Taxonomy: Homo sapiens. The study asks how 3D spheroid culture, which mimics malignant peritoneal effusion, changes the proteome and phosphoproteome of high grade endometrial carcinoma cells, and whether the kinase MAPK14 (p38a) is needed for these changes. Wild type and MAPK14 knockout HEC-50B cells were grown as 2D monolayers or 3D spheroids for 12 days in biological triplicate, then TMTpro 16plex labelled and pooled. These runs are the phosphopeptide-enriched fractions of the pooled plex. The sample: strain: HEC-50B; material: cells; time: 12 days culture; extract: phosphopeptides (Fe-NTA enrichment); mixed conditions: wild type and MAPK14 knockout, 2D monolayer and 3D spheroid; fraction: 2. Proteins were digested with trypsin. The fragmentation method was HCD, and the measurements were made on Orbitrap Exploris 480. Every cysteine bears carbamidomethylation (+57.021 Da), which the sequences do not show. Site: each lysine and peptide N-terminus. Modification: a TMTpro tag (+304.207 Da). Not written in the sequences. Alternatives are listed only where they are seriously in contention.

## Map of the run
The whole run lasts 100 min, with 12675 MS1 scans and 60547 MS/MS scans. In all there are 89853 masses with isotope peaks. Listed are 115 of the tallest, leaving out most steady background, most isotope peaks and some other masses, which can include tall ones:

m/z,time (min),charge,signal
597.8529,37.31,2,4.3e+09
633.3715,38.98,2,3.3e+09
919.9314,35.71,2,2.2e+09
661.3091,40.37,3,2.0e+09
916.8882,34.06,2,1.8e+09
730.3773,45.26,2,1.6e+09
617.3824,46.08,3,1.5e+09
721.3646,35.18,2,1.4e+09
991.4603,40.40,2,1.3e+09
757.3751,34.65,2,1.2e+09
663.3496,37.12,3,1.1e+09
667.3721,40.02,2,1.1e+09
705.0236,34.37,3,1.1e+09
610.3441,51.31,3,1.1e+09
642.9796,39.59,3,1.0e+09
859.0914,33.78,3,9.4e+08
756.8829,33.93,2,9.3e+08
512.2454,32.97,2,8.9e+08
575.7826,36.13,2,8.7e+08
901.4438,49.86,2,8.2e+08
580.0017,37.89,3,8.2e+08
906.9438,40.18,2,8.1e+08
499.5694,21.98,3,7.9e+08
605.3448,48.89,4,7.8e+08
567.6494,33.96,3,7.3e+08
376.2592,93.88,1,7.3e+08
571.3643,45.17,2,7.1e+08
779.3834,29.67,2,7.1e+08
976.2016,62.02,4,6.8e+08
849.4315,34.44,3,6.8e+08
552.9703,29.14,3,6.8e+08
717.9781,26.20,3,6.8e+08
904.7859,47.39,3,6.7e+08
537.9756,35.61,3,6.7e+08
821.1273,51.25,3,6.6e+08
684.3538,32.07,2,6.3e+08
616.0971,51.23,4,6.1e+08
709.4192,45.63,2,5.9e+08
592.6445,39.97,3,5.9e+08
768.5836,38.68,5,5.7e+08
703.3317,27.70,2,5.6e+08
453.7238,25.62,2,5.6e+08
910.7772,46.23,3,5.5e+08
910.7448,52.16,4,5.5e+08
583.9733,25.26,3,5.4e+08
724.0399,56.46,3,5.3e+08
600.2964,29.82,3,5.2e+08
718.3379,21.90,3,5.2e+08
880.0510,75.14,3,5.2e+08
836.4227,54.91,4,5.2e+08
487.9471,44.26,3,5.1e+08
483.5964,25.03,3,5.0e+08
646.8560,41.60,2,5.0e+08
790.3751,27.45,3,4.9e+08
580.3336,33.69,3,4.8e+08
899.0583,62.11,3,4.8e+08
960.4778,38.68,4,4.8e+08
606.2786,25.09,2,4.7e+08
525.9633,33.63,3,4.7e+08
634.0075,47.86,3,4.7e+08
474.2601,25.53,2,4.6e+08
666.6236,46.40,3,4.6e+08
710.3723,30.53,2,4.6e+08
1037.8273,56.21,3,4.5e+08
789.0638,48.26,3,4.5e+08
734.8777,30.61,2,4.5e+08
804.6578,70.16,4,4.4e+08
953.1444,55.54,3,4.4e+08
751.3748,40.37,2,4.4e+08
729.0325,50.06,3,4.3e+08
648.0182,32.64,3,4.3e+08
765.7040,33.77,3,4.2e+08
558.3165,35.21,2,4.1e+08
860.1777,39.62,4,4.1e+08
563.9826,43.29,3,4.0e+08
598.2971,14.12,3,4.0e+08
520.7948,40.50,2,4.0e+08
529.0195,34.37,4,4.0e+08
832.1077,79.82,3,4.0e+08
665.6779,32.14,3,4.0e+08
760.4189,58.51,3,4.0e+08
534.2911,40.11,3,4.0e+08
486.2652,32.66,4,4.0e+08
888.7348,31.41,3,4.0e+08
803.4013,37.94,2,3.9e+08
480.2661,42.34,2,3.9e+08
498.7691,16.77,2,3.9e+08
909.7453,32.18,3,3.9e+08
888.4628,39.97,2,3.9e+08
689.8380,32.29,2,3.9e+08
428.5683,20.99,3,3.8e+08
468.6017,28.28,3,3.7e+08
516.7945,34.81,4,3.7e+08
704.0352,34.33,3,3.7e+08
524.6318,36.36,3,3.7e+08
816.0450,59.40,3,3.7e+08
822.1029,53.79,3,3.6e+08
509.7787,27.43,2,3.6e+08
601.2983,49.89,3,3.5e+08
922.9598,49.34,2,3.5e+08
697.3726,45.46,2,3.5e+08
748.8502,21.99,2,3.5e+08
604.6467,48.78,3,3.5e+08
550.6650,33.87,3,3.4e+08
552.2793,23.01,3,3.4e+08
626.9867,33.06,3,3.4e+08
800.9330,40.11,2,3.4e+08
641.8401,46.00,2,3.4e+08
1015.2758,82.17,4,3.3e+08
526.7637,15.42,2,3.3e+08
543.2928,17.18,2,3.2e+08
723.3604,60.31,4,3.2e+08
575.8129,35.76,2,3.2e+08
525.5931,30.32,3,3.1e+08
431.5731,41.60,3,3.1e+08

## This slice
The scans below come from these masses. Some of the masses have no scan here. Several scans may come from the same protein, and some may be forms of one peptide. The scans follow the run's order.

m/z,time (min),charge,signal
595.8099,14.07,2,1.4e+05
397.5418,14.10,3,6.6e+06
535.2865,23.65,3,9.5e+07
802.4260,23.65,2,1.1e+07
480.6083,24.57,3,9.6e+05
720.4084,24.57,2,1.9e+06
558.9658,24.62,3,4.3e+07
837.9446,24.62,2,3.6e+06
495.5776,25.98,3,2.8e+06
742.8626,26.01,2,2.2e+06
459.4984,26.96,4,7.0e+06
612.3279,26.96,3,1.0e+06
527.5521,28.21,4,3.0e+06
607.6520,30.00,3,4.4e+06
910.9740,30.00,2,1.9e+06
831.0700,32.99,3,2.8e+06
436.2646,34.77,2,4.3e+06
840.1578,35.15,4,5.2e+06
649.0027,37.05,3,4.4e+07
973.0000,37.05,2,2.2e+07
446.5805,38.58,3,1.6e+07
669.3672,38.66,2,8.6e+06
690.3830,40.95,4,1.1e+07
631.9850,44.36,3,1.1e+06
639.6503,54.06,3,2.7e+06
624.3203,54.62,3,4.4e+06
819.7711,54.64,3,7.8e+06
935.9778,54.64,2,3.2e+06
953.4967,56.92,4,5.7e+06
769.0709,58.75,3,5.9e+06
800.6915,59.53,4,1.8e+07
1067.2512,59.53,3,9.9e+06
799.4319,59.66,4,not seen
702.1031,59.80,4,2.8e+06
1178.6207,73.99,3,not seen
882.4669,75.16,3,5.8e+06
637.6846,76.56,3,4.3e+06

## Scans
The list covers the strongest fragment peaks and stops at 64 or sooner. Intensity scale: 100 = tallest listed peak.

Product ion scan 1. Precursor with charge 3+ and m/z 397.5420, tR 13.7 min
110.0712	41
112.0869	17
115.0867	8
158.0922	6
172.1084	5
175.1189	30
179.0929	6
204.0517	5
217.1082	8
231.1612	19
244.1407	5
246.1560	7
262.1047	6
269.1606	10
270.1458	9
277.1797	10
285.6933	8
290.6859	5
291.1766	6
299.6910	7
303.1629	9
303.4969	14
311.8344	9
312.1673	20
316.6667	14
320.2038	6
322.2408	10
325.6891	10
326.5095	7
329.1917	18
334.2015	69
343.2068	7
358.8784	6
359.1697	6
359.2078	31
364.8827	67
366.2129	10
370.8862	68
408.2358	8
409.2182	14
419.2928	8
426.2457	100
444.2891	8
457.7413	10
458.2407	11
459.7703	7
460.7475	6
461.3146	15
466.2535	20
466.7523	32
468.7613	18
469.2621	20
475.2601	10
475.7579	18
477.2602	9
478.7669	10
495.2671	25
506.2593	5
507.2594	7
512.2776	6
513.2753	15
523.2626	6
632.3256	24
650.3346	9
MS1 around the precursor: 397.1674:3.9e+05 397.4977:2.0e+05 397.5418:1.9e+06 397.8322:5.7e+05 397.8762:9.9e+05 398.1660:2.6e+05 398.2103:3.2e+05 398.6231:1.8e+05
Putative IDs:
* RHS[Phospho]PPGR (confident)
Assignments:
| m/z | ion |
|---|---|
| 175.1189 | y1 |
| 329.1917 | y3 |
| 426.2457 | y4 |
| 461.3146 | b1 |
| 231.1612 | b1(2+) |
| 299.6910 | b2(2+) |
| 158.0922 | y1-NH3 |
| 312.1673 | y3-NH3 |
| 408.2358 | y4-H2O |
| 409.2182 | y4-NH3 |
| 495.2671 | y5-H3PO4 |
| 632.3256 | y6-H3PO4 |
| 316.6667 | y6-H3PO4(2+) |
| 290.6859 | b2-H2O(2+) |
| 291.1766 | b2-NH3(2+) |
| 334.2015 | b3-H3PO4(2+) |
| 364.8827 | parent-H3PO4(3+) |
| 110.0712 | imm(H) |
| 112.0869 | imm(R-NH3) |

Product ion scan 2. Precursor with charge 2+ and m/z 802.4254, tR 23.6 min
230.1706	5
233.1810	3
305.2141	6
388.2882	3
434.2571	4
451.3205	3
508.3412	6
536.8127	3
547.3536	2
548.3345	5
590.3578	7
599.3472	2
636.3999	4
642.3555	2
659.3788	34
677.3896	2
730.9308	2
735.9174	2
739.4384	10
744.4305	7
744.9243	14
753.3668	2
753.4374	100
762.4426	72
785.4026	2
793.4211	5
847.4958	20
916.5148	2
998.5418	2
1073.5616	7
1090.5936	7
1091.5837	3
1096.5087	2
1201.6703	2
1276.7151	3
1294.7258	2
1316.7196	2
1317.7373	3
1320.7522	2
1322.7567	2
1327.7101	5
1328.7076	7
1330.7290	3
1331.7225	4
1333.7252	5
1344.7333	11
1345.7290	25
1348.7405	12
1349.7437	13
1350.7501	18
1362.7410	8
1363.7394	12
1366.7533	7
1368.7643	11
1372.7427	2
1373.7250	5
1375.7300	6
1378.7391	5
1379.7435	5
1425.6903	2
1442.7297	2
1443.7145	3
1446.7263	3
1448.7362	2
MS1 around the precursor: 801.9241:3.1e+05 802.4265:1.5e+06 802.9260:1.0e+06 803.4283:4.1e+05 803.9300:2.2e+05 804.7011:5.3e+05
Putative IDs:
* ERS[Phospho]PNQGK (confident)
Assignments:
| m/z | ion |
|---|---|
| 451.3205 | y1 |
| 508.3412 | y2 |
| 636.3999 | y3 |
| 847.4958 | y5 |
| 434.2571 | b1 |
| 590.3578 | b2 |
| 1096.5087 | b6 |
| 916.5148 | y6-H3PO4 |
| 536.8127 | y7-H3PO4(2+) |
| 659.3788 | b3-H3PO4 |
| 998.5418 | b6-H3PO4 |
| 753.4374 | parent-H3PO4(2+) |
| 793.4211 | parent-H2O(2+) |
| 305.2141 | tag ion |

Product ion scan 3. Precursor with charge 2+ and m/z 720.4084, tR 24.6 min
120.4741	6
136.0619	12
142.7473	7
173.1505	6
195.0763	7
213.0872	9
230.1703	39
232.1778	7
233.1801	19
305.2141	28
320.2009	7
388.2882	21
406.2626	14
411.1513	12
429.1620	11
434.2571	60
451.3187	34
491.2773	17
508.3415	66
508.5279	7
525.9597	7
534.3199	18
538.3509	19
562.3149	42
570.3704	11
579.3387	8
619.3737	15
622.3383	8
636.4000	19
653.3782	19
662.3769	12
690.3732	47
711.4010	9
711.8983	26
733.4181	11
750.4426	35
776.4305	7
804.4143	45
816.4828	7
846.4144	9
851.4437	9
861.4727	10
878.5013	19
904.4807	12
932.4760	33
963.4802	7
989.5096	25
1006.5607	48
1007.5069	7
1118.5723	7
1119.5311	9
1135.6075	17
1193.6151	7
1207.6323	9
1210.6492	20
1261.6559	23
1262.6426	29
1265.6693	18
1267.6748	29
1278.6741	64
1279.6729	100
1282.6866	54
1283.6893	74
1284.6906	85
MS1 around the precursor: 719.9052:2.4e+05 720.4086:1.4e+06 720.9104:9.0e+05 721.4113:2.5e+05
Putative IDs:
* EGAQNQGK (confident)
Assignments:
| m/z | ion |
|---|---|
| 451.3187 | y1 |
| 508.3415 | y2 |
| 636.4000 | y3 |
| 750.4426 | y4 |
| 878.5013 | y5 |
| 1006.5607 | y7 |
| 434.2571 | b1 |
| 491.2773 | b2 |
| 562.3149 | b3 |
| 690.3732 | b4 |
| 804.4143 | b5 |
| 932.4760 | b6 |
| 619.3737 | y3-NH3 |
| 733.4181 | y4-NH3 |
| 861.4727 | y5-NH3 |
| 406.2626 | a1 |
| 534.3199 | a3 |
| 662.3769 | a4 |
| 904.4807 | a6 |
| 711.4010 | parent-H2O(2+) |
| 711.8983 | parent-NH3(2+) |
| 305.2141 | tag ion |

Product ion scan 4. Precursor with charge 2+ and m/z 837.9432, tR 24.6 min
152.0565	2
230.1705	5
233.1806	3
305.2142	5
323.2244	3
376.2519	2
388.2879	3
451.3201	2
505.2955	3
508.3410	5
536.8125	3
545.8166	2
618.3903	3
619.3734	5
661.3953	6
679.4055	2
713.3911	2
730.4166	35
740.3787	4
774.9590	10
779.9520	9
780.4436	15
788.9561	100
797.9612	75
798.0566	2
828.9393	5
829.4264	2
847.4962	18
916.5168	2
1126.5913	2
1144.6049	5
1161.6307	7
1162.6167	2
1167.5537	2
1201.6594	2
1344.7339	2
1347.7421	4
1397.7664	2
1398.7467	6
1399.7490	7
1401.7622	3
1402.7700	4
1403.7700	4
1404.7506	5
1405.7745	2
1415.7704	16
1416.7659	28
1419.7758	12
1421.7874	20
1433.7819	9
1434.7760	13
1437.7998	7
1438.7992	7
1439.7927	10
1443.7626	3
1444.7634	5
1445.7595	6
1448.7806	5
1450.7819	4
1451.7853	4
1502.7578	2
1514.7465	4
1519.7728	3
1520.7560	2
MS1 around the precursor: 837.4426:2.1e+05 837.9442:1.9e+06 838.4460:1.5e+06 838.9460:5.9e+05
Against scan 2, this peptide measures about 71.04 Da heavier. Shared peaks include scan 2's y1, y2 and y5. Moved by the same mass: that scan's b1 to 505.2955 (b2 here), b2 to 661.3953 (b3 here), b6 to 1167.5537 (b7 here).
Putative IDs:
* AERS[Phospho]PNQGK (confident)
Assignments:
| m/z | ion |
|---|---|
| 451.3201 | y1 |
| 508.3410 | y2 |
| 847.4962 | y5 |
| 376.2519 | b1 |
| 505.2955 | b2 |
| 661.3953 | b3 |
| 1167.5537 | b7 |
| 618.3903 | y3-H2O |
| 619.3734 | y3-NH3 |
| 916.5168 | y6-H3PO4 |
| 536.8125 | y7-H3PO4(2+) |
| 1201.6594 | y8-H3PO4 |
| 730.4166 | b4-H3PO4 |
| 1126.5913 | b8-H3PO4 |
| 788.9561 | parent-H3PO4(2+) |
| 828.9393 | parent-H2O(2+) |
| 829.4264 | parent-NH3(2+) |
| 305.2142 | tag ion |

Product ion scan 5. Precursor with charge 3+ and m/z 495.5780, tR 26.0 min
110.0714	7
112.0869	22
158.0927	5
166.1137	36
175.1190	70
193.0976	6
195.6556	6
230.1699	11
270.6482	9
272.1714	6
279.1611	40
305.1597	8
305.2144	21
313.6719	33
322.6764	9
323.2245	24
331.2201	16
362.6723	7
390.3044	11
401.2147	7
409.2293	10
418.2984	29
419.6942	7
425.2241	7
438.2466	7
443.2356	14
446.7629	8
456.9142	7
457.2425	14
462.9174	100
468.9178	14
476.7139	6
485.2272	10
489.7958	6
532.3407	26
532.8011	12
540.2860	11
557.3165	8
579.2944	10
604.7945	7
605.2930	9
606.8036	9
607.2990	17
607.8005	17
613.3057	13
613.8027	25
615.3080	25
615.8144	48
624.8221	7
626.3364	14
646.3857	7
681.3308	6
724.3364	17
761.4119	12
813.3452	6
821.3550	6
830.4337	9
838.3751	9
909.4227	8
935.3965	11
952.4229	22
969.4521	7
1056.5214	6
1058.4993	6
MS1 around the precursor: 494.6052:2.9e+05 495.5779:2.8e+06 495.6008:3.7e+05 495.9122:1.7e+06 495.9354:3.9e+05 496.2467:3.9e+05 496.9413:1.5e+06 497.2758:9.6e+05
Putative IDs:
* LNNDS[Phospho]PERR (confident)
Assignments:
| m/z | ion |
|---|---|
| 175.1190 | y1 |
| 331.2201 | y2 |
| 166.1137 | y2(2+) |
| 557.3165 | y4 |
| 279.1611 | y4(2+) |
| 418.2984 | b1 |
| 532.3407 | b2 |
| 646.3857 | b3 |
| 761.4119 | b4 |
| 158.0927 | y1-NH3 |
| 443.2356 | y3-NH3 |
| 540.2860 | y4-NH3 |
| 270.6482 | y4-NH3(2+) |
| 626.3364 | y5-H3PO4 |
| 313.6719 | y5-H3PO4(2+) |
| 969.4521 | y8-H3PO4 |
| 485.2272 | y8-H3PO4(2+) |
| 830.4337 | b5-H3PO4 |
| 1056.5214 | b7-H3PO4 |
| 390.3044 | a1 |
| 462.9174 | parent-H3PO4(3+) |
| 112.0869 | imm(R-NH3) |
| 305.2144 | tag ion |

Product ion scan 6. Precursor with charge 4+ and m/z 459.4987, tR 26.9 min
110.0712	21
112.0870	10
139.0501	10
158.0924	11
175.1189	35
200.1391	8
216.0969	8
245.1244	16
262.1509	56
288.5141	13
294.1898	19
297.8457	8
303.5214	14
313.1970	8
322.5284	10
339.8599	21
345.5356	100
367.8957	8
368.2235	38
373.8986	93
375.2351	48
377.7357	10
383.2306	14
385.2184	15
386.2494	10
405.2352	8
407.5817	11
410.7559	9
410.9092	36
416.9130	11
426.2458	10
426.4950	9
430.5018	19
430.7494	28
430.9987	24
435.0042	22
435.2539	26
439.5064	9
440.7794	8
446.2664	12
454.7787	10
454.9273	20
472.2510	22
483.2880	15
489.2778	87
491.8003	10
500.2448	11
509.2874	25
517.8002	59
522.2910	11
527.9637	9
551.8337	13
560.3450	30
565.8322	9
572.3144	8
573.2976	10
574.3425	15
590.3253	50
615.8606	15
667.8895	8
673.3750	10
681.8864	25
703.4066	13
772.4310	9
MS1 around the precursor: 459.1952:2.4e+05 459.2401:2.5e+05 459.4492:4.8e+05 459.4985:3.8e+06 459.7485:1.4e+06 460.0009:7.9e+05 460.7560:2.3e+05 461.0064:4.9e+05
Putative IDs:
* RRPGHGS[Phospho]LTNISR (confident)
Assignments:
| m/z | ion |
|---|---|
| 175.1189 | y1 |
| 262.1509 | y2 |
| 375.2351 | y3 |
| 489.2778 | y4 |
| 590.3253 | y5 |
| 703.4066 | y6 |
| 386.2494 | b4(2+) |
| 454.7787 | b5(2+) |
| 303.5214 | b5(3+) |
| 483.2880 | b6(2+) |
| 322.5284 | b6(3+) |
| 158.0924 | y1-NH3 |
| 245.1244 | y2-NH3 |
| 472.2510 | y4-NH3 |
| 572.3144 | y5-H2O |
| 573.2976 | y5-NH3 |
| 772.4310 | y7-H3PO4 |
| 377.7357 | b4-NH3(2+) |
| 446.2664 | b5-NH3(2+) |
| 517.8002 | b7-H3PO4(2+) |
| 574.3425 | b8-H3PO4(2+) |
| 681.8864 | b10-H3PO4(2+) |
| 435.0042 | parent-H3PO4(4+) |
| 216.0969 | int. TN |
| 110.0712 | imm(H) |
| 112.0870 | imm(R-NH3) |
| 435.2539 | parent-H3PO4(4+) isotope |

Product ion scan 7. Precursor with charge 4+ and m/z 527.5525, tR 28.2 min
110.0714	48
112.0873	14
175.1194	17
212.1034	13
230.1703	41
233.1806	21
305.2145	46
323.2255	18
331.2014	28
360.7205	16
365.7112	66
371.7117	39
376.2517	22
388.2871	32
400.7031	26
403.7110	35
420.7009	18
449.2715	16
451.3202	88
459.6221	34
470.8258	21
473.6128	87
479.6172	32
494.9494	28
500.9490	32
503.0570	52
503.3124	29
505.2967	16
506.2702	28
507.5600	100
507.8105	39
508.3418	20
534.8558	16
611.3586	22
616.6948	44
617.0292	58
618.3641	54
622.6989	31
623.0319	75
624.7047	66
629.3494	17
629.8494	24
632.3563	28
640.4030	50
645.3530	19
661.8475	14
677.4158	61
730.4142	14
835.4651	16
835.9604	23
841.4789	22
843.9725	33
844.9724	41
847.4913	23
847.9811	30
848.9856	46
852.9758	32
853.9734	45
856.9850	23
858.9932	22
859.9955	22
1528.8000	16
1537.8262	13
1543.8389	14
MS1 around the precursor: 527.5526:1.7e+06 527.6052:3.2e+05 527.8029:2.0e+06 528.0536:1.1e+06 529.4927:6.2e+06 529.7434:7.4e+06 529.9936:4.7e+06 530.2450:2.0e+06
Against scan 4, the neutral mass is about 432.31 Da heavier. Recurring here: that scan's b1, b2 and y1.
Putative IDs:
* AERS[Phospho]PNQGKK (confident)
Assignments:
| m/z | ion |
|---|---|
| 451.3202 | y1 |
| 470.8258 | y3(2+) |
| 534.8558 | y4(2+) |
| 640.4030 | y6(2+) |
| 376.2517 | b1 |
| 505.2967 | b2 |
| 331.2014 | b3(2+) |
| 730.4142 | b4-H3PO4 |
| 365.7112 | b4-H3PO4(2+) |
| 503.0570 | parent-H3PO4(4+) |
| 112.0873 | imm(R-NH3) |
| 305.2145 | tag ion |
| 503.3124 | parent-H3PO4(4+) isotope |

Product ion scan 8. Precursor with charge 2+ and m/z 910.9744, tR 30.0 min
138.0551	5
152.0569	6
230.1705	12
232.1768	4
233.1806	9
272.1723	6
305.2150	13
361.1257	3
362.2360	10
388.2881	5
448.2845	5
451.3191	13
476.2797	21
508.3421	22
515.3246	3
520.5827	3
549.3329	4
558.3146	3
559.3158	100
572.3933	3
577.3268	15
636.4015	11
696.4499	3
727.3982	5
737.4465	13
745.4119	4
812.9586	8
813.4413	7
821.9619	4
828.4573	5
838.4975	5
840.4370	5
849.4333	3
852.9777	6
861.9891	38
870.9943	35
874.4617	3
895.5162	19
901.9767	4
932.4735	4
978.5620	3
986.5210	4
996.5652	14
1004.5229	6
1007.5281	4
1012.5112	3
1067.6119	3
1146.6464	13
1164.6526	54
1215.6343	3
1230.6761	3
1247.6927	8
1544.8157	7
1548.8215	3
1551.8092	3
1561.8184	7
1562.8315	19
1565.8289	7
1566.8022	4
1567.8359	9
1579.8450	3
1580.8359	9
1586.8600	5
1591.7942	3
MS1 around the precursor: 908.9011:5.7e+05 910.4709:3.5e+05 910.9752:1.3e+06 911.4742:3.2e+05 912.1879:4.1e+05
Putative IDs:
* GNT[Phospho]PATGTTQGK (fairly confident)
Assignments:
| m/z | ion |
|---|---|
| 451.3191 | y1 |
| 508.3421 | y2 |
| 636.4015 | y3 |
| 737.4465 | y4 |
| 838.4975 | y5 |
| 895.5162 | y6 |
| 996.5652 | y7 |
| 1067.6119 | y8 |
| 1164.6526 | y9 |
| 362.2360 | b1 |
| 476.2797 | b2 |
| 978.5620 | y7-H2O |
| 1146.6464 | y9-H2O |
| 1247.6927 | y10-H3PO4 |
| 559.3158 | b3-H3PO4 |
| 727.3982 | b5-H3PO4 |
| 828.4573 | b6-H3PO4 |
| 986.5210 | b8-H3PO4 |
| 1215.6343 | b10-H3PO4 |
| 448.2845 | a2 |
| 861.9891 | parent-H3PO4(2+) |
| 901.9767 | parent-H2O(2+) |
| 305.2150 | tag ion |

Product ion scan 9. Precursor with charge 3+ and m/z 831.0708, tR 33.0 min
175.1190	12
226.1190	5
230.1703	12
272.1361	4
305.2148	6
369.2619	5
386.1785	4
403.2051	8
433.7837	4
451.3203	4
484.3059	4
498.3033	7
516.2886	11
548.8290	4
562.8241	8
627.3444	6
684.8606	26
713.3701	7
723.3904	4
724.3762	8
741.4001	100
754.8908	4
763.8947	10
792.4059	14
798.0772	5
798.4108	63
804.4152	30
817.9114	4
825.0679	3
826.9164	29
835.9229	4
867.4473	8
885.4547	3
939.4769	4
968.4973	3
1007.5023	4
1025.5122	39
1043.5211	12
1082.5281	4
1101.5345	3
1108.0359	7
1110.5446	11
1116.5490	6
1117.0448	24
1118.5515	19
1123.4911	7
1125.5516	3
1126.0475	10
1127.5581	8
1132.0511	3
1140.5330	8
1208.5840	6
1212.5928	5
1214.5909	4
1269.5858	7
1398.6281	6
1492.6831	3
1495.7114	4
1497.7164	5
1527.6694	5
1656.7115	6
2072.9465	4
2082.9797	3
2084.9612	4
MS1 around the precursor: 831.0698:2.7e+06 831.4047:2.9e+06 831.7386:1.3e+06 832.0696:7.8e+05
Putative IDs:
* KEEEEDGTGS[Phospho]PQLNNR (fairly confident)
Assignments:
| m/z | ion |
|---|---|
| 175.1190 | y1 |
| 403.2051 | y3 |
| 516.2886 | y4 |
| 741.4001 | y6 |
| 1123.4911 | y10 |
| 369.2619 | b1(2+) |
| 433.7837 | b2(2+) |
| 498.3033 | b3(2+) |
| 562.8241 | b4(2+) |
| 627.3444 | b5(2+) |
| 684.8606 | b6(2+) |
| 713.3701 | b7(2+) |
| 763.8947 | b8(2+) |
| 792.4059 | b9(2+) |
| 272.1361 | y2-NH3 |
| 386.1785 | y3-NH3 |
| 724.3762 | y6-NH3 |
| 867.4473 | y8-H3PO4 |
| 968.4973 | y9-H3PO4 |
| 1025.5122 | y10-H3PO4 |
| 1140.5330 | y11-H3PO4 |
| 1269.5858 | y12-H3PO4 |
| 1398.6281 | y13-H3PO4 |
| 1527.6694 | y14-H3PO4 |
| 1656.7115 | y15-H3PO4 |
| 754.8908 | b8-H2O(2+) |
| 826.9164 | b10-H3PO4(2+) |
| 939.4769 | b12-H3PO4(2+) |
| 798.4108 | parent-H3PO4(3+) |
| 825.0679 | parent-H2O(3+) |
| 226.1190 | int. PQ |
| 305.2148 | tag ion |

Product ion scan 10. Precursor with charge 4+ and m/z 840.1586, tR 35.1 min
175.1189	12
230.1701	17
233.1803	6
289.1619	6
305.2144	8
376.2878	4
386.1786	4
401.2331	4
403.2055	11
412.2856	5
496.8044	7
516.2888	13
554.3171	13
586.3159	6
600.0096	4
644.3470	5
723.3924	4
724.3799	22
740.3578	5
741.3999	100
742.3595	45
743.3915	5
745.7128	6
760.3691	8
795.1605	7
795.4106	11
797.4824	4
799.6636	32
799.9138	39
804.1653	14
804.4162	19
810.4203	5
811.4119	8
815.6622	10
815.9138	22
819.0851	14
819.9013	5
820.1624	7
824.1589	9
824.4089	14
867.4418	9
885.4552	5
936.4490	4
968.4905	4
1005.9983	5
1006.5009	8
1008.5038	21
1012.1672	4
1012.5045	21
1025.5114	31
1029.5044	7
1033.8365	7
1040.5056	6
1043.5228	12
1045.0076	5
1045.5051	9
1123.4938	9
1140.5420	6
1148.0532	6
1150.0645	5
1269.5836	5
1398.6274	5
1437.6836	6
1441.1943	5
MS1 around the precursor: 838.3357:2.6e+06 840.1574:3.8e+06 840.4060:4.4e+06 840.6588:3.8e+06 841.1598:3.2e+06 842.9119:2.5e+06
Against scan 9, the neutral mass is about 866.41 Da heavier. Shared peaks include that scan's y1, y3, y4, y6 and y10.
Putative IDs:
* GM[Oxidation]KDDKEEEEDGTGS[Phospho]PQLNNR (fairly confident)
* GM[Oxidation]KDDKEEEEDGT[Phospho]GSPQLNNR (doubtful)
Assignments under the best match:
| m/z | ion |
|---|---|
| 175.1189 | y1 |
| 289.1619 | y2 |
| 403.2055 | y3 |
| 516.2888 | y4 |
| 644.3470 | y5 |
| 741.3999 | y6 |
| 1123.4938 | y10 |
| 586.3159 | b5(2+) |
| 745.7128 | b11(3+) |
| 386.1786 | y3-NH3 |
| 724.3799 | y6-NH3 |
| 810.4203 | y7-H3PO4 |
| 867.4418 | y8-H3PO4 |
| 968.4905 | y9-H3PO4 |
| 1025.5114 | y10-H3PO4 |
| 1140.5420 | y11-H3PO4 |
| 1269.5836 | y12-H3PO4 |
| 1398.6274 | y13-H3PO4 |
| 1045.0076 | y16-H3PO4(2+) |
| 815.6622 | parent-H3PO4(4+) |
| 824.1589 | parent-CH4SO(4+) |
| 305.2144 | tag ion |
| 815.9138 | parent-H3PO4(4+) isotope |
| 824.4089 | parent-CH4SO(4+) isotope |
| 1045.5051 | y16-H3PO4(2+) isotope |

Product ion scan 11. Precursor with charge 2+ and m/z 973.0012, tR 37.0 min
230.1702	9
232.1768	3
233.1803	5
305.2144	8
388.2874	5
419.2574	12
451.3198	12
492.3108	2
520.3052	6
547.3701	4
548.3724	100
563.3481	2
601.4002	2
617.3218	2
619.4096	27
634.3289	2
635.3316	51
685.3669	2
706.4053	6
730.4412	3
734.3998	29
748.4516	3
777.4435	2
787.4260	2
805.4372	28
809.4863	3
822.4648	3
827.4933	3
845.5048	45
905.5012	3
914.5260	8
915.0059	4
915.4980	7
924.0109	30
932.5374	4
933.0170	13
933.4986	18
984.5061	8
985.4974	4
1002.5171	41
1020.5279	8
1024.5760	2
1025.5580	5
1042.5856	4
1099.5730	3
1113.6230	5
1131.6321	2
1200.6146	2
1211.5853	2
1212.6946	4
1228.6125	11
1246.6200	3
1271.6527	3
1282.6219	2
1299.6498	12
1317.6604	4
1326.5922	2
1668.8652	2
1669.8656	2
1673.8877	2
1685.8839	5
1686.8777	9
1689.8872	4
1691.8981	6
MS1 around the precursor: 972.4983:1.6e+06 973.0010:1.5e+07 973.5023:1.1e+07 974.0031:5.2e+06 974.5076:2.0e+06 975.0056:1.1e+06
Putative IDs:
* NTDVAQS[Phospho]PEAPK (confident)
Assignments:
| m/z | ion |
|---|---|
| 451.3198 | y1 |
| 548.3724 | y2 |
| 619.4096 | y3 |
| 748.4516 | y4 |
| 845.5048 | y5 |
| 419.2574 | b1 |
| 520.3052 | b2 |
| 635.3316 | b3 |
| 734.3998 | b4 |
| 805.4372 | b5 |
| 933.4986 | b6 |
| 1326.5922 | b9 |
| 601.4002 | y3-H2O |
| 730.4412 | y4-H2O |
| 827.4933 | y5-H2O |
| 914.5260 | y6-H3PO4 |
| 1042.5856 | y7-H3PO4 |
| 1113.6230 | y8-H3PO4 |
| 1212.6946 | y9-H3PO4 |
| 617.3218 | b3-H2O |
| 787.4260 | b5-H2O |
| 1002.5171 | b7-H3PO4 |
| 1099.5730 | b8-H3PO4 |
| 1228.6125 | b9-H3PO4 |
| 1299.6498 | b10-H3PO4 |
| 492.3108 | a2 |
| 706.4053 | a4 |
| 777.4435 | a5 |
| 905.5012 | a6 |
| 924.0109 | parent-H3PO4(2+) |
| 305.2144 | tag ion |

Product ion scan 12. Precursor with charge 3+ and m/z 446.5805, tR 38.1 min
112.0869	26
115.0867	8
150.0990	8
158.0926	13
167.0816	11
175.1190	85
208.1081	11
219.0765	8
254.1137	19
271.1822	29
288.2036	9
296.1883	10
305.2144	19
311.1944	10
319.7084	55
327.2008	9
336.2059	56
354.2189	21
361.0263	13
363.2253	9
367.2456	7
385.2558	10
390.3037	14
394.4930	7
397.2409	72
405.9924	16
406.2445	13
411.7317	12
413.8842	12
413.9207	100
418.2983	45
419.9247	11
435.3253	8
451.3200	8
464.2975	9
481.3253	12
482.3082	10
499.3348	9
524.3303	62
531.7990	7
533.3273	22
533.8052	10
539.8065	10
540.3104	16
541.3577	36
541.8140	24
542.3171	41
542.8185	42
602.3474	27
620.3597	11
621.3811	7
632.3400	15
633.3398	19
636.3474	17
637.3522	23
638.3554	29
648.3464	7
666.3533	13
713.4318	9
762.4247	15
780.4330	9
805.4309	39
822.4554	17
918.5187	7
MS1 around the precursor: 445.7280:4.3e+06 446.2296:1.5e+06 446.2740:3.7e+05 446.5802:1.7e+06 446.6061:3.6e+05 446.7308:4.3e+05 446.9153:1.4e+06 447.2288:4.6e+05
Putative IDs:
* IDS[Phospho]PPIRR (confident)
Assignments:
| m/z | ion |
|---|---|
| 175.1190 | y1 |
| 541.3577 | y4 |
| 271.1822 | y4(2+) |
| 319.7084 | y5(2+) |
| 418.2983 | b1 |
| 533.3273 | b2 |
| 158.0926 | y1-NH3 |
| 524.3303 | y4-NH3 |
| 621.3811 | y5-NH3 |
| 311.1944 | y5-NH3(2+) |
| 354.2189 | y6-H3PO4(2+) |
| 822.4554 | y7-H3PO4 |
| 411.7317 | y7-H3PO4(2+) |
| 602.3474 | b3-H3PO4 |
| 390.3037 | a1 |
| 413.9207 | parent-H3PO4(3+) |
| 367.2456 | int. PIR |
| 464.2975 | int. PPIR |
| 112.0869 | imm(R-NH3) |
| 305.2144 | tag ion |

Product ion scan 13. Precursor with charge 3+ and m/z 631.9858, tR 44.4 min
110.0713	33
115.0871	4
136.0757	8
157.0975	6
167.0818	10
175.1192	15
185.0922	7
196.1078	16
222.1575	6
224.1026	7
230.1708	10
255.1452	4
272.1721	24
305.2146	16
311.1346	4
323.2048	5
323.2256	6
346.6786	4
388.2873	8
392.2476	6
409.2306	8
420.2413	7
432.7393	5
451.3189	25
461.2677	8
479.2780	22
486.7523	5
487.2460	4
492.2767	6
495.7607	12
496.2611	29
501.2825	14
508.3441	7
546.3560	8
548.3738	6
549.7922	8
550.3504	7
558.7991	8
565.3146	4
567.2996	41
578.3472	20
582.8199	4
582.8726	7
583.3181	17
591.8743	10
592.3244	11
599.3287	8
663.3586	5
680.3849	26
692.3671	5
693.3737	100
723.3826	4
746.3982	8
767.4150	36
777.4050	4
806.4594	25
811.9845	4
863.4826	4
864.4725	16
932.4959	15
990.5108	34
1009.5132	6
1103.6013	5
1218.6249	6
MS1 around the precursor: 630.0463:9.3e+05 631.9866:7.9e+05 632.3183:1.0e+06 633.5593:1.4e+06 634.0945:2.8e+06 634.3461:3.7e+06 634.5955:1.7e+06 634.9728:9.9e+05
Putative IDs:
* SSVDLGS[Phospho]PSLASHPR (confident)
Assignments:
| m/z | ion |
|---|---|
| 175.1192 | y1 |
| 272.1721 | y2 |
| 409.2306 | y3 |
| 496.2611 | y4 |
| 567.2996 | y5 |
| 680.3849 | y6 |
| 767.4150 | y7 |
| 864.4725 | y8 |
| 432.7393 | y8(2+) |
| 392.2476 | b1 |
| 479.2780 | b2 |
| 578.3472 | b3 |
| 693.3737 | b4 |
| 806.4594 | b5 |
| 863.4826 | b6 |
| 255.1452 | y2-NH3 |
| 663.3586 | y6-NH3 |
| 990.5108 | y10-H3PO4 |
| 495.7607 | y10-H3PO4(2+) |
| 1103.6013 | y11-H3PO4 |
| 1218.6249 | y12-H3PO4 |
| 461.2677 | b2-H2O |
| 932.4959 | b7-H3PO4 |
| 550.3504 | a3 |
| 599.3287 | parent-H3PO4(3+) |
| 157.0975 | int. PS-CO |
| 167.0818 | int. PS-H2O |
| 185.0922 | int. PS |
| 110.0713 | imm(H) |
| 305.2146 | tag ion |

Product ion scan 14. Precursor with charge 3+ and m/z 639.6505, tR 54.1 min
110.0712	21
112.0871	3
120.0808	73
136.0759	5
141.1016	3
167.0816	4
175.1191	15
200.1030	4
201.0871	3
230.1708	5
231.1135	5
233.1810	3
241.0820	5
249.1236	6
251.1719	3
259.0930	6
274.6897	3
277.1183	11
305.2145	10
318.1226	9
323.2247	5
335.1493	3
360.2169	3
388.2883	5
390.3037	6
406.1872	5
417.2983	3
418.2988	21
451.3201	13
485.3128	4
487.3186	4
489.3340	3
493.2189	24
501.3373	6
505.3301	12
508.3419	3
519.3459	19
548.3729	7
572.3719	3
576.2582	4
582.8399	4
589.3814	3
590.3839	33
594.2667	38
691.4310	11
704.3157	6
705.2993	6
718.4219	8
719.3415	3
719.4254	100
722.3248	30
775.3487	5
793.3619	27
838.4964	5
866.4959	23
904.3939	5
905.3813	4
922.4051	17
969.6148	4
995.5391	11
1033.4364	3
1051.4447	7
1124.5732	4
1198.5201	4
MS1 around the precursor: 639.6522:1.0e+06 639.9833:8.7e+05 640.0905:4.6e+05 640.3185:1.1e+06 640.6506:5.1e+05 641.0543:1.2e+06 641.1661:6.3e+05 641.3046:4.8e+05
Putative IDs:
* LTAEFEEAQTSACR (confident)
Assignments:
| m/z | ion |
|---|---|
| 175.1191 | y1 |
| 335.1493 | y2 |
| 406.1872 | y3 |
| 493.2189 | y4 |
| 594.2667 | y5 |
| 722.3248 | y6 |
| 793.3619 | y7 |
| 922.4051 | y8 |
| 1051.4447 | y9 |
| 1198.5201 | y10 |
| 418.2988 | b1 |
| 519.3459 | b2 |
| 590.3839 | b3 |
| 719.4254 | b4 |
| 866.4959 | b5 |
| 995.5391 | b6 |
| 1124.5732 | b7 |
| 318.1226 | y2-NH3 |
| 576.2582 | y5-H2O |
| 704.3157 | y6-H2O |
| 705.2993 | y6-NH3 |
| 775.3487 | y7-H2O |
| 904.3939 | y8-H2O |
| 905.3813 | y8-NH3 |
| 1033.4364 | y9-H2O |
| 501.3373 | b2-H2O |
| 572.3719 | b3-H2O |
| 390.3037 | a1 |
| 691.4310 | a4 |
| 838.4964 | a5 |
| 200.1030 | int. AQ |
| 201.0871 | int. AE |
| 241.0820 | int. EE-H2O |
| 249.1236 | int. EF-CO |
| 259.0930 | int. EE |
| 277.1183 | int. EF |
| 112.0871 | imm(R-NH3) |
| 120.0808 | imm(F) |
| 305.2145 | tag ion |

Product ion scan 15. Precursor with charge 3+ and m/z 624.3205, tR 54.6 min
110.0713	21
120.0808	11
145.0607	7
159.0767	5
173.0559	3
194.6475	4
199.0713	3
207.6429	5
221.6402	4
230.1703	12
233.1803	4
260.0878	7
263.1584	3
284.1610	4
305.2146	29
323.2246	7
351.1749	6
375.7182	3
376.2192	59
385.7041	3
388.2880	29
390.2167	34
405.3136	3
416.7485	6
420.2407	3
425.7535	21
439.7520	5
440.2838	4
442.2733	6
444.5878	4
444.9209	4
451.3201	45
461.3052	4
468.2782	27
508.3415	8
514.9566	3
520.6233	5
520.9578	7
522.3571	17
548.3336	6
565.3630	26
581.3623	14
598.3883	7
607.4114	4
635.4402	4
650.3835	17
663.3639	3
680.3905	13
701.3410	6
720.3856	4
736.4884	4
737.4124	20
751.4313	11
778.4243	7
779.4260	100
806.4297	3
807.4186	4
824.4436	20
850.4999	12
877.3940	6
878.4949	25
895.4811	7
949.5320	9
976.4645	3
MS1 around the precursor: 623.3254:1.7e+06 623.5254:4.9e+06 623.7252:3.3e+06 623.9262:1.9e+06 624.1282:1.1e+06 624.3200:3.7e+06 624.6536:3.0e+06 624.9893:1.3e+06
Putative IDs:
* YLS[Phospho]EVASGDNK (confident)
Assignments:
| m/z | ion |
|---|---|
| 451.3201 | y1 |
| 565.3630 | y2 |
| 680.3905 | y3 |
| 737.4124 | y4 |
| 824.4436 | y5 |
| 895.4811 | y6 |
| 468.2782 | b1 |
| 581.3623 | b2 |
| 976.4645 | b5 |
| 548.3336 | y2-NH3 |
| 663.3639 | y3-NH3 |
| 720.3856 | y4-NH3 |
| 806.4297 | y5-H2O |
| 807.4186 | y5-NH3 |
| 650.3835 | b3-H3PO4 |
| 779.4260 | b4-H3PO4 |
| 878.4949 | b5-H3PO4 |
| 949.5320 | b6-H3PO4 |
| 440.2838 | a1 |
| 145.0607 | int. SG |
| 159.0767 | int. AS |
| 173.0559 | int. GD |
| 260.0878 | int. SGD |
| 305.2146 | tag ion |

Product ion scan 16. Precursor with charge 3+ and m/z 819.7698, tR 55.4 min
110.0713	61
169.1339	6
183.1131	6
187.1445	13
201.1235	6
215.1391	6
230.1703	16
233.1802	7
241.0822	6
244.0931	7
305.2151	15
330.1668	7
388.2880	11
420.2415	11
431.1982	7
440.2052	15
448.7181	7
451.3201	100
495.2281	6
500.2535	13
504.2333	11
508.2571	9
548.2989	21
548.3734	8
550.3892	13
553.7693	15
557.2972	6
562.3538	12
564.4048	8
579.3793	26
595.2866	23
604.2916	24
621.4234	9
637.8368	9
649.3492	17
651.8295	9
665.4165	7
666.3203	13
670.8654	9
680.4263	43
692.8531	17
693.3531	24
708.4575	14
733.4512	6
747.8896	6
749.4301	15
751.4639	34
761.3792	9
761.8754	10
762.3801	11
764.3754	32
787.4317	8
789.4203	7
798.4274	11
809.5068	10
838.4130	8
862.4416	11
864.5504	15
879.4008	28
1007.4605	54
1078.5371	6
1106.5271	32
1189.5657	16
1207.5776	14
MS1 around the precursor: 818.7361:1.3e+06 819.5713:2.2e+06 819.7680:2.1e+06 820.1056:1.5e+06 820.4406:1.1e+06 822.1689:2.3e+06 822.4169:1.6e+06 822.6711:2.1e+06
Putative IDs:
* DQTDDQVTIDSALATQK (confident)
Assignments:
| m/z | ion |
|---|---|
| 451.3201 | y1 |
| 579.3793 | y2 |
| 680.4263 | y3 |
| 751.4639 | y4 |
| 864.5504 | y5 |
| 420.2415 | b1 |
| 548.2989 | b2 |
| 649.3492 | b3 |
| 764.3754 | b4 |
| 879.4008 | b5 |
| 1007.4605 | b6 |
| 1106.5271 | b7 |
| 1207.5776 | b8 |
| 562.3538 | y2-NH3 |
| 733.4512 | y4-H2O |
| 1189.5657 | b8-H2O |
| 1078.5371 | a7 |
| 183.1131 | int. VT-H2O |
| 187.1445 | int. TI-CO |
| 201.1235 | int. VT |
| 215.1391 | int. TI |
| 244.0931 | int. DQ |
| 330.1668 | int. TID |
| 305.2151 | tag ion |

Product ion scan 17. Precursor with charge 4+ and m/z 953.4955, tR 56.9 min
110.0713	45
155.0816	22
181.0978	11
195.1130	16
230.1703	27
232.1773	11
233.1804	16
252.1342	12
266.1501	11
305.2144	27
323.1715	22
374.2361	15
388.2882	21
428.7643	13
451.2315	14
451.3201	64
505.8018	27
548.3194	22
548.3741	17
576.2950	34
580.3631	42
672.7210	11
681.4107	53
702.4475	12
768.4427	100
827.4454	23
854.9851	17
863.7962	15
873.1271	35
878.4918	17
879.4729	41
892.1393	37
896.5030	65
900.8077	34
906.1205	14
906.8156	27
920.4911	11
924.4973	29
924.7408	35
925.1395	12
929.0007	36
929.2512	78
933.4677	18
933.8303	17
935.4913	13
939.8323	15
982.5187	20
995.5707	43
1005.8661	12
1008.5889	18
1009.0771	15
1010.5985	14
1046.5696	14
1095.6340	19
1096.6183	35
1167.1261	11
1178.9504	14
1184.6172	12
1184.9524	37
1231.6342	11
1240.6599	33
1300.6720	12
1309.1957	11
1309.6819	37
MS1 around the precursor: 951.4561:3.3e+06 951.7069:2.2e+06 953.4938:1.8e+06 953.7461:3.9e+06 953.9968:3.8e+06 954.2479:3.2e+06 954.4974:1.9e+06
Putative IDs:
* S[Phospho]SDSKPPSCSERPLTLFHTVQSTEK (leaning)
* SS[Phospho]DSKPPSCSERPLTLFHTVQSTEK (doubtful)
Assignments under the best match:
| m/z | ion |
|---|---|
| 451.3201 | y1 |
| 580.3631 | y2 |
| 681.4107 | y3 |
| 768.4427 | y4 |
| 896.5030 | y5 |
| 995.5707 | y6 |
| 1096.6183 | y7 |
| 1309.6819 | y20(2+) |
| 1046.5696 | y22(3+) |
| 878.4918 | y5-H2O |
| 879.4729 | y5-NH3 |
| 1300.6720 | y20-H2O(2+) |
| 576.2950 | b3-H3PO4 |
| 1095.6340 | b5-H3PO4 |
| 548.3194 | b5-H3PO4(2+) |
| 1167.1261 | b16-H3PO4(2+) |
| 1240.6599 | b17-H3PO4(2+) |
| 1309.1957 | b18-H3PO4(2+) |
| 929.0007 | parent-H3PO4(4+) |
| 195.1130 | int. PP |
| 110.0713 | imm(H) |
| 305.2144 | tag ion |
| 929.2512 | parent-H3PO4(4+) isotope |

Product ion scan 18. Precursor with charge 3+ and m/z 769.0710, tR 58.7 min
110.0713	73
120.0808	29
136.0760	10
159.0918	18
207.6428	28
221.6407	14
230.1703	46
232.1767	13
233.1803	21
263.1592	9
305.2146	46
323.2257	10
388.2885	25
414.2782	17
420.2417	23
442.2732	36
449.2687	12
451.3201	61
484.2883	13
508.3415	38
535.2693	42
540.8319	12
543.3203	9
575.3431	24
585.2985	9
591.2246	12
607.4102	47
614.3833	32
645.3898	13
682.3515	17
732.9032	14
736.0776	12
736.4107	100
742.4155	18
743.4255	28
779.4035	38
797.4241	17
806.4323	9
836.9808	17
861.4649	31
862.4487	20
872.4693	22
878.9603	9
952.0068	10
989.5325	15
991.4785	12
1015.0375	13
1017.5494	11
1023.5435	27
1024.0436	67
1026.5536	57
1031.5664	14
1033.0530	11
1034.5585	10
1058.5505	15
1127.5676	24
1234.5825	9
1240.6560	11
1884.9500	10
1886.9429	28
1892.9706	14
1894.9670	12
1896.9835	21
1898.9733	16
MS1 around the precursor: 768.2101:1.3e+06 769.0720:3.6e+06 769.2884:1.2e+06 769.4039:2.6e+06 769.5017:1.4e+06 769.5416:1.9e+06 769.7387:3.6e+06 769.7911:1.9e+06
Putative IDs:
* DDKIS[Phospho]WEEYK (confident)
Assignments:
| m/z | ion |
|---|---|
| 451.3201 | y1 |
| 614.3833 | y2 |
| 743.4255 | y3 |
| 872.4693 | y4 |
| 1058.5505 | y5 |
| 420.2417 | b1 |
| 535.2693 | b2 |
| 484.2883 | b3(2+) |
| 540.8319 | b4(2+) |
| 1127.5676 | y6-H3PO4 |
| 1240.6560 | y7-H3PO4 |
| 836.9808 | y8-H3PO4(2+) |
| 575.3431 | b5-H3PO4(2+) |
| 732.9032 | b7-H3PO4(2+) |
| 797.4241 | b8-H3PO4(2+) |
| 878.9603 | b9-H3PO4(2+) |
| 736.4107 | parent-H3PO4(3+) |
| 136.0760 | imm(Y) |
| 159.0918 | imm(W) |
| 305.2146 | tag ion |

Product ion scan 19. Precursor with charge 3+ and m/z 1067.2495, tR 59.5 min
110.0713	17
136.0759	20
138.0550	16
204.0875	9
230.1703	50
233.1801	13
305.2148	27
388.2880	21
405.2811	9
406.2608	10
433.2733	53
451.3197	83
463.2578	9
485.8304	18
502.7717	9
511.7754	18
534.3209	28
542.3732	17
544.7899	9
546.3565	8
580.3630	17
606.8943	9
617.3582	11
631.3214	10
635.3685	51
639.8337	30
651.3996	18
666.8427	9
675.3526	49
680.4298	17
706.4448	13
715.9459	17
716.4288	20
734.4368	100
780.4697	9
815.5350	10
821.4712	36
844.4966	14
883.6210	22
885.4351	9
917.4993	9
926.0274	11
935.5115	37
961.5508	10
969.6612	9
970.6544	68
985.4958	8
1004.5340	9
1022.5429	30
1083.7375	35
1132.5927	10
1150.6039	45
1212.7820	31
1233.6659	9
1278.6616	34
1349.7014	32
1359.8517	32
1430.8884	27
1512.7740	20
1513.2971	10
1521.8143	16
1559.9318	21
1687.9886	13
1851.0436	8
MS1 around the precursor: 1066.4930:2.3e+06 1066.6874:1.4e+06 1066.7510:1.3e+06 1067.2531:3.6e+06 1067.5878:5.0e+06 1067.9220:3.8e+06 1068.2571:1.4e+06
Putative IDs:
* QTTVSNSQQAYQEAFEISKK (confident)
Assignments:
| m/z | ion |
|---|---|
| 451.3197 | y1 |
| 883.6210 | y2 |
| 970.6544 | y3 |
| 485.8304 | y3(2+) |
| 1083.7375 | y4 |
| 542.3732 | y4(2+) |
| 1212.7820 | y5 |
| 606.8943 | y5(2+) |
| 1359.8517 | y6 |
| 680.4298 | y6(2+) |
| 1430.8884 | y7 |
| 715.9459 | y7(2+) |
| 1559.9318 | y8 |
| 780.4697 | y8(2+) |
| 1687.9886 | y9 |
| 844.4966 | y9(2+) |
| 1851.0436 | y10 |
| 926.0274 | y10(2+) |
| 961.5508 | y11(2+) |
| 1233.6659 | y16(2+) |
| 433.2733 | b1 |
| 534.3209 | b2 |
| 635.3685 | b3 |
| 734.4368 | b4 |
| 821.4712 | b5 |
| 935.5115 | b6 |
| 1022.5429 | b7 |
| 1150.6039 | b8 |
| 1278.6616 | b9 |
| 1349.7014 | b10 |
| 1512.7740 | b11 |
| 617.3582 | b3-H2O |
| 716.4288 | b4-H2O |
| 917.4993 | b6-H2O |
| 1004.5340 | b7-H2O |
| 1132.5927 | b8-H2O |
| 405.2811 | a1 |
| 706.4448 | a4 |
| 136.0759 | imm(Y) |
| 305.2148 | tag ion |

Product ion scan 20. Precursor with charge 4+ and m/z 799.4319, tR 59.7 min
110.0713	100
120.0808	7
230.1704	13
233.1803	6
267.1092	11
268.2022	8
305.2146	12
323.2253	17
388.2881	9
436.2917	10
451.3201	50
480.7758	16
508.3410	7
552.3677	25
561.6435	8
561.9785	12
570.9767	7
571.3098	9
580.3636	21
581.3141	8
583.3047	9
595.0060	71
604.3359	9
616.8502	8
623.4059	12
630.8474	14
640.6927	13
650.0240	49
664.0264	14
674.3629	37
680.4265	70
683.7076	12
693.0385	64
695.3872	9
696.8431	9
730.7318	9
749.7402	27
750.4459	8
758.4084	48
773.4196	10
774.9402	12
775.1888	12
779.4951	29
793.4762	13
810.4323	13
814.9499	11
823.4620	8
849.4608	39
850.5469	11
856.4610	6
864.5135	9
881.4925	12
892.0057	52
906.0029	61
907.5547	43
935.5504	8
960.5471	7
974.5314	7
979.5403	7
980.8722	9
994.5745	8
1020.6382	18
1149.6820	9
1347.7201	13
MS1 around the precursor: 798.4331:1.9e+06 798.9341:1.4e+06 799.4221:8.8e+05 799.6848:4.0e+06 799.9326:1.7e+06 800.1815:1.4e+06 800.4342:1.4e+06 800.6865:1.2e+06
Putative IDs:
* SVRPTDSNVSPAIS[Phospho]IHEIGAVGATK (confident)
Assignments:
| m/z | ion |
|---|---|
| 451.3201 | y1 |
| 552.3677 | y2 |
| 623.4059 | y3 |
| 680.4265 | y4 |
| 779.4951 | y5 |
| 907.5547 | y7 |
| 1020.6382 | y8 |
| 1149.6820 | y9 |
| 960.5471 | b6 |
| 480.7758 | b6(2+) |
| 581.3141 | b8(2+) |
| 630.8474 | b9(2+) |
| 1347.7201 | b10 |
| 674.3629 | b10(2+) |
| 758.4084 | b12(2+) |
| 814.9499 | b13(2+) |
| 849.4608 | b14-H3PO4(2+) |
| 906.0029 | b15-H3PO4(2+) |
| 974.5314 | b16-H3PO4(2+) |
| 774.9402 | parent-H3PO4(4+) |
| 267.1092 | int. HE |
| 110.0713 | imm(H) |
| 305.2146 | tag ion |
| 775.1888 | parent-H3PO4(4+) isotope |

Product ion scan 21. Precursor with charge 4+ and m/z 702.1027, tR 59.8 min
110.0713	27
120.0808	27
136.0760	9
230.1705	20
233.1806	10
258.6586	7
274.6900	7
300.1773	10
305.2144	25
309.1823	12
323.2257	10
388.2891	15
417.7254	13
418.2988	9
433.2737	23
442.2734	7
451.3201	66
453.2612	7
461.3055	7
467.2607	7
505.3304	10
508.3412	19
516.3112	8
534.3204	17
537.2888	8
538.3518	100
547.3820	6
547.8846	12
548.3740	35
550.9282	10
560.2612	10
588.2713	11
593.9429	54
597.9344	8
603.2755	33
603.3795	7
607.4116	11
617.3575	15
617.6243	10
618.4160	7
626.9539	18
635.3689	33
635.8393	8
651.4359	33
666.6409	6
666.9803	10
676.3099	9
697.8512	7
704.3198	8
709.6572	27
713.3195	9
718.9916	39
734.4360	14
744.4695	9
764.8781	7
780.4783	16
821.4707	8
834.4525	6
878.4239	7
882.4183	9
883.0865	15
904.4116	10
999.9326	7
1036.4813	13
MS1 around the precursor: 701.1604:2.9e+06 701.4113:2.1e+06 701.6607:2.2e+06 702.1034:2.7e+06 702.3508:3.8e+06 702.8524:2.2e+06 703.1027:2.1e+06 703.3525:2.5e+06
Relative to scan 19, this peptide measures about 394.34 Da lighter. Shared peaks include scan 19's b1, b2, b3, b4, b5 and y1. Shifted by that mass, divided by the ion's charge: that scan's y16(2+) to 1036.4813 (y15(2+) here).
Putative IDs:
* QTTVSNSQQAYQEAFEISK and a calcium ion in place of two protons (+37.947 Da), position not fixed by the fragments (fairly confident)
Assignments:
| m/z | ion |
|---|---|
| 451.3201 | y1 |
| 538.3518 | y2 |
| 651.4359 | y3 |
| 780.4783 | y4 |
| 1036.4813 | y15(2+) |
| 433.2737 | b1 |
| 534.3204 | b2 |
| 635.3689 | b3 |
| 734.4360 | b4 |
| 821.4707 | b5 |
| 516.3112 | b2-H2O |
| 617.3575 | b3-H2O |
| 697.8512 | parent-NH3(4+) |
| 120.0808 | imm(F) |
| 136.0760 | imm(Y) |
| 305.2144 | tag ion |

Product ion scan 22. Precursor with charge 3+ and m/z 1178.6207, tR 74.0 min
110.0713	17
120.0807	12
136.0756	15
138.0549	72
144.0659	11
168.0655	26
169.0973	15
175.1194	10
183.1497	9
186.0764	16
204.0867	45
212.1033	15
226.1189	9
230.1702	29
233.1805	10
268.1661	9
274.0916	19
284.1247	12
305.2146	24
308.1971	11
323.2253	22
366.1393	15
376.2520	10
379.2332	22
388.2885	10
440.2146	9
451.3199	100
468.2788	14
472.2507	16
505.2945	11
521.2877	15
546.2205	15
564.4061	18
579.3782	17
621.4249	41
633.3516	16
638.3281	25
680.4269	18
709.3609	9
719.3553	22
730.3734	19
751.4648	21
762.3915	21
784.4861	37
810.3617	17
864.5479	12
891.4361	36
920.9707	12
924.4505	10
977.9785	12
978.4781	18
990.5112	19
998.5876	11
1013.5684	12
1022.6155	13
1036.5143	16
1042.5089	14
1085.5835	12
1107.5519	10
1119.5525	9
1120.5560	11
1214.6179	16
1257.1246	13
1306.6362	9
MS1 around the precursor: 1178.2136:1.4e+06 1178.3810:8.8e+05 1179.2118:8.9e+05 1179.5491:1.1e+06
Putative IDs:
* YFDLGLPNRDQTDDQVTIDSALATQK selected as M+1 (leaning)
* YFDLGLPN[Deamidated]RDQTDDQVTIDSALATQK (doubtful)
Assignments under the best match:
| m/z | ion |
|---|---|
| 451.3199 | y1 |
| 579.3782 | y2 |
| 680.4269 | y3 |
| 751.4648 | y4 |
| 864.5479 | y5 |
| 1022.6155 | y7 |
| 468.2788 | b1 |
| 730.3734 | b3 |
| 1013.5684 | b6 |
| 977.9785 | b14(2+) |
| 268.1661 | int. GLP |
| 120.0807 | imm(F) |
| 136.0756 | imm(Y) |
| 305.2146 | tag ion |
| 978.4781 | b14(2+) isotope |

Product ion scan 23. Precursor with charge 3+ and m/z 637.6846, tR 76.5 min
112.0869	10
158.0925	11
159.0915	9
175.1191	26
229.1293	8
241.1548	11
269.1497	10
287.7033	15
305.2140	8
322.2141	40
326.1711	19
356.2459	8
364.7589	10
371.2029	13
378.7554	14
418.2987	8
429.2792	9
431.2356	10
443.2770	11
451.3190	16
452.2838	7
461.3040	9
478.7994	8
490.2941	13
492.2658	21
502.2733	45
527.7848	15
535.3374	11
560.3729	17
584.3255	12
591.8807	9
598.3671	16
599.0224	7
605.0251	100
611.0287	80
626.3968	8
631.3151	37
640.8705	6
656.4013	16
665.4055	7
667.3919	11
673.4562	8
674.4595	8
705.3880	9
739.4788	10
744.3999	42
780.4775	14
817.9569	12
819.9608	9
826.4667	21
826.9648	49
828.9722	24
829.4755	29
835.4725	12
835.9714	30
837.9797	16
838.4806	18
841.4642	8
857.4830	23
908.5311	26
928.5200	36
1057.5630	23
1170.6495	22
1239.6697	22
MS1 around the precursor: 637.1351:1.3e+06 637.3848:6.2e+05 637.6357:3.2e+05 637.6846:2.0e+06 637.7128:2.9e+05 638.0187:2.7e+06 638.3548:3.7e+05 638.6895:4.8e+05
Putative IDs:
* IRS[Phospho]IEALLEAGQAR (confident)
Assignments:
| m/z | ion |
|---|---|
| 175.1191 | y1 |
| 431.2356 | y4 |
| 502.2733 | y5 |
| 631.3151 | y6 |
| 744.3999 | y7 |
| 857.4830 | y8 |
| 928.5200 | y9 |
| 1057.5630 | y10 |
| 1170.6495 | y11 |
| 418.2987 | b1 |
| 287.7033 | b2(2+) |
| 371.2029 | b3(2+) |
| 492.2658 | b5(2+) |
| 527.7848 | b6(2+) |
| 584.3255 | b7(2+) |
| 640.8705 | b8(2+) |
| 705.3880 | b9(2+) |
| 158.0925 | y1-NH3 |
| 229.1293 | y2-NH3 |
| 1239.6697 | y12-H3PO4 |
| 322.2141 | b3-H3PO4(2+) |
| 378.7554 | b4-H3PO4(2+) |
| 443.2770 | b5-H3PO4(2+) |
| 478.7994 | b6-H3PO4(2+) |
| 535.3374 | b7-H3PO4(2+) |
| 591.8807 | b8-H3PO4(2+) |
| 656.4013 | b9-H3PO4(2+) |
| 605.0251 | parent-H3PO4(3+) |
| 112.0869 | imm(R-NH3) |
| 305.2140 | tag ion |

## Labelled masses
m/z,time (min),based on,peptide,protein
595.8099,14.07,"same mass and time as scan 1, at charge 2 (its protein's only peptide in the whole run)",RHS[Phospho]PPGR,PCNX3 (rests on one peptide)
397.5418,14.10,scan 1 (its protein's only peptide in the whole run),RHS[Phospho]PPGR,PCNX3 (rests on one peptide)
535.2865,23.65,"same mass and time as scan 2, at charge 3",ERS[Phospho]PNQGK,RRBP1
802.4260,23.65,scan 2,ERS[Phospho]PNQGK,RRBP1
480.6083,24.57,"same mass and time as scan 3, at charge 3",EGAQNQGK,RRBP1
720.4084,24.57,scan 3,EGAQNQGK,RRBP1
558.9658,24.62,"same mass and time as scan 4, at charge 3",AERS[Phospho]PNQGK,RRBP1
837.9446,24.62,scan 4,AERS[Phospho]PNQGK,RRBP1
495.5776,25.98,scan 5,LNNDS[Phospho]PERR,SRGAP1
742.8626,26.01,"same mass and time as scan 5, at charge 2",LNNDS[Phospho]PERR,SRGAP1
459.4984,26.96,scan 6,RRPGHGS[Phospho]LTNISR,SRGAP1
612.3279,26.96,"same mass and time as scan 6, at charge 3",RRPGHGS[Phospho]LTNISR,SRGAP1
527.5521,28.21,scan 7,AERS[Phospho]PNQGKK,RRBP1
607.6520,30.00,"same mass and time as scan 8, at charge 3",GNT[Phospho]PATGTTQGK,RRBP1
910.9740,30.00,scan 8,GNT[Phospho]PATGTTQGK,RRBP1
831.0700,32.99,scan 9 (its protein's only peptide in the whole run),KEEEEDGTGS[Phospho]PQLNNR,ARRB1 (rests on one peptide)
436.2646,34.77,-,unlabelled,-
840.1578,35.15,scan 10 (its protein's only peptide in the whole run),GM[Oxidation]KDDKEEEEDGTGS[Phospho]PQLNNR (site uncertain),ARRB1 (rests on one peptide)
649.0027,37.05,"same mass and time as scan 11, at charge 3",NTDVAQS[Phospho]PEAPK,RRBP1
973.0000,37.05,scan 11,NTDVAQS[Phospho]PEAPK,RRBP1
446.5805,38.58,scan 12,IDS[Phospho]PPIRR,SRGAP1
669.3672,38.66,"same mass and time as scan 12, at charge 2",IDS[Phospho]PPIRR,SRGAP1
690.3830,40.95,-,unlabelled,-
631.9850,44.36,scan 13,SSVDLGS[Phospho]PSLASHPR,SRGAP1
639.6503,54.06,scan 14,LTAEFEEAQTSACR,RRBP1
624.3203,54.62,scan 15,YLS[Phospho]EVASGDNK,YWHAB
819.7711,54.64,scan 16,DQTDDQVTIDSALATQK,IDH2
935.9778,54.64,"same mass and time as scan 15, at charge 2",YLS[Phospho]EVASGDNK,YWHAB
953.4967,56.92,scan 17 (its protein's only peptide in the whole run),S[Phospho]SDSKPPSCSERPLTLFHTVQSTEK (site uncertain),ARHGAP26 (rests on one peptide)
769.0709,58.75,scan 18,DDKIS[Phospho]WEEYK,RCN1
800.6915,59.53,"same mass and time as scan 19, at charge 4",QTTVSNSQQAYQEAFEISKK,YWHAB
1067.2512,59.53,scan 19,QTTVSNSQQAYQEAFEISKK,YWHAB
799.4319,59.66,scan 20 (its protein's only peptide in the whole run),SVRPTDSNVSPAIS[Phospho]IHEIGAVGATK,PHKA1 (rests on one peptide)
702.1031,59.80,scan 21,QTTVSNSQQAYQEAFEISK + a calcium ion in place of two protons (+37.947 Da) (site open),YWHAB
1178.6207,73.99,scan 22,YFDLGLPNRDQTDDQVTIDSALATQK selected as M+1 (uncertain),"IDH2, if the peptide is right"
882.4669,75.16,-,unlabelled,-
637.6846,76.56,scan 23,IRS[Phospho]IEALLEAGQAR,RRBP1

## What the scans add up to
- Scans 2, 3, 4, 7, 8, 11, 14 and 23: 8 peptides of Ribosome-binding protein 1 (RRBP1, Q9P2E9). These scans cover residues 189-200, 263-270, 530-539, 609-620, 957-970 and 1311-1324 of its 1410 residues.
- Scans 5, 6, 12 and 13: 4 peptides of SLIT-ROBO Rho GTPase-activating protein 1 (SRGAP1, Q7Z6B7). These scans cover residues 880-894, 902-923 and 930-937 of its 1085 residues.
- Scans 9 and 10: 2 peptides of Beta-arrestin-1 (ARRB1, P49407). These scans cover residues 398-418 of its 418 residues.
- Scans 15, 19 and 21: 3 peptides of 14-3-3 protein beta/alpha (YWHAB, P31946). These scans cover residues 130-160 of its 246 residues.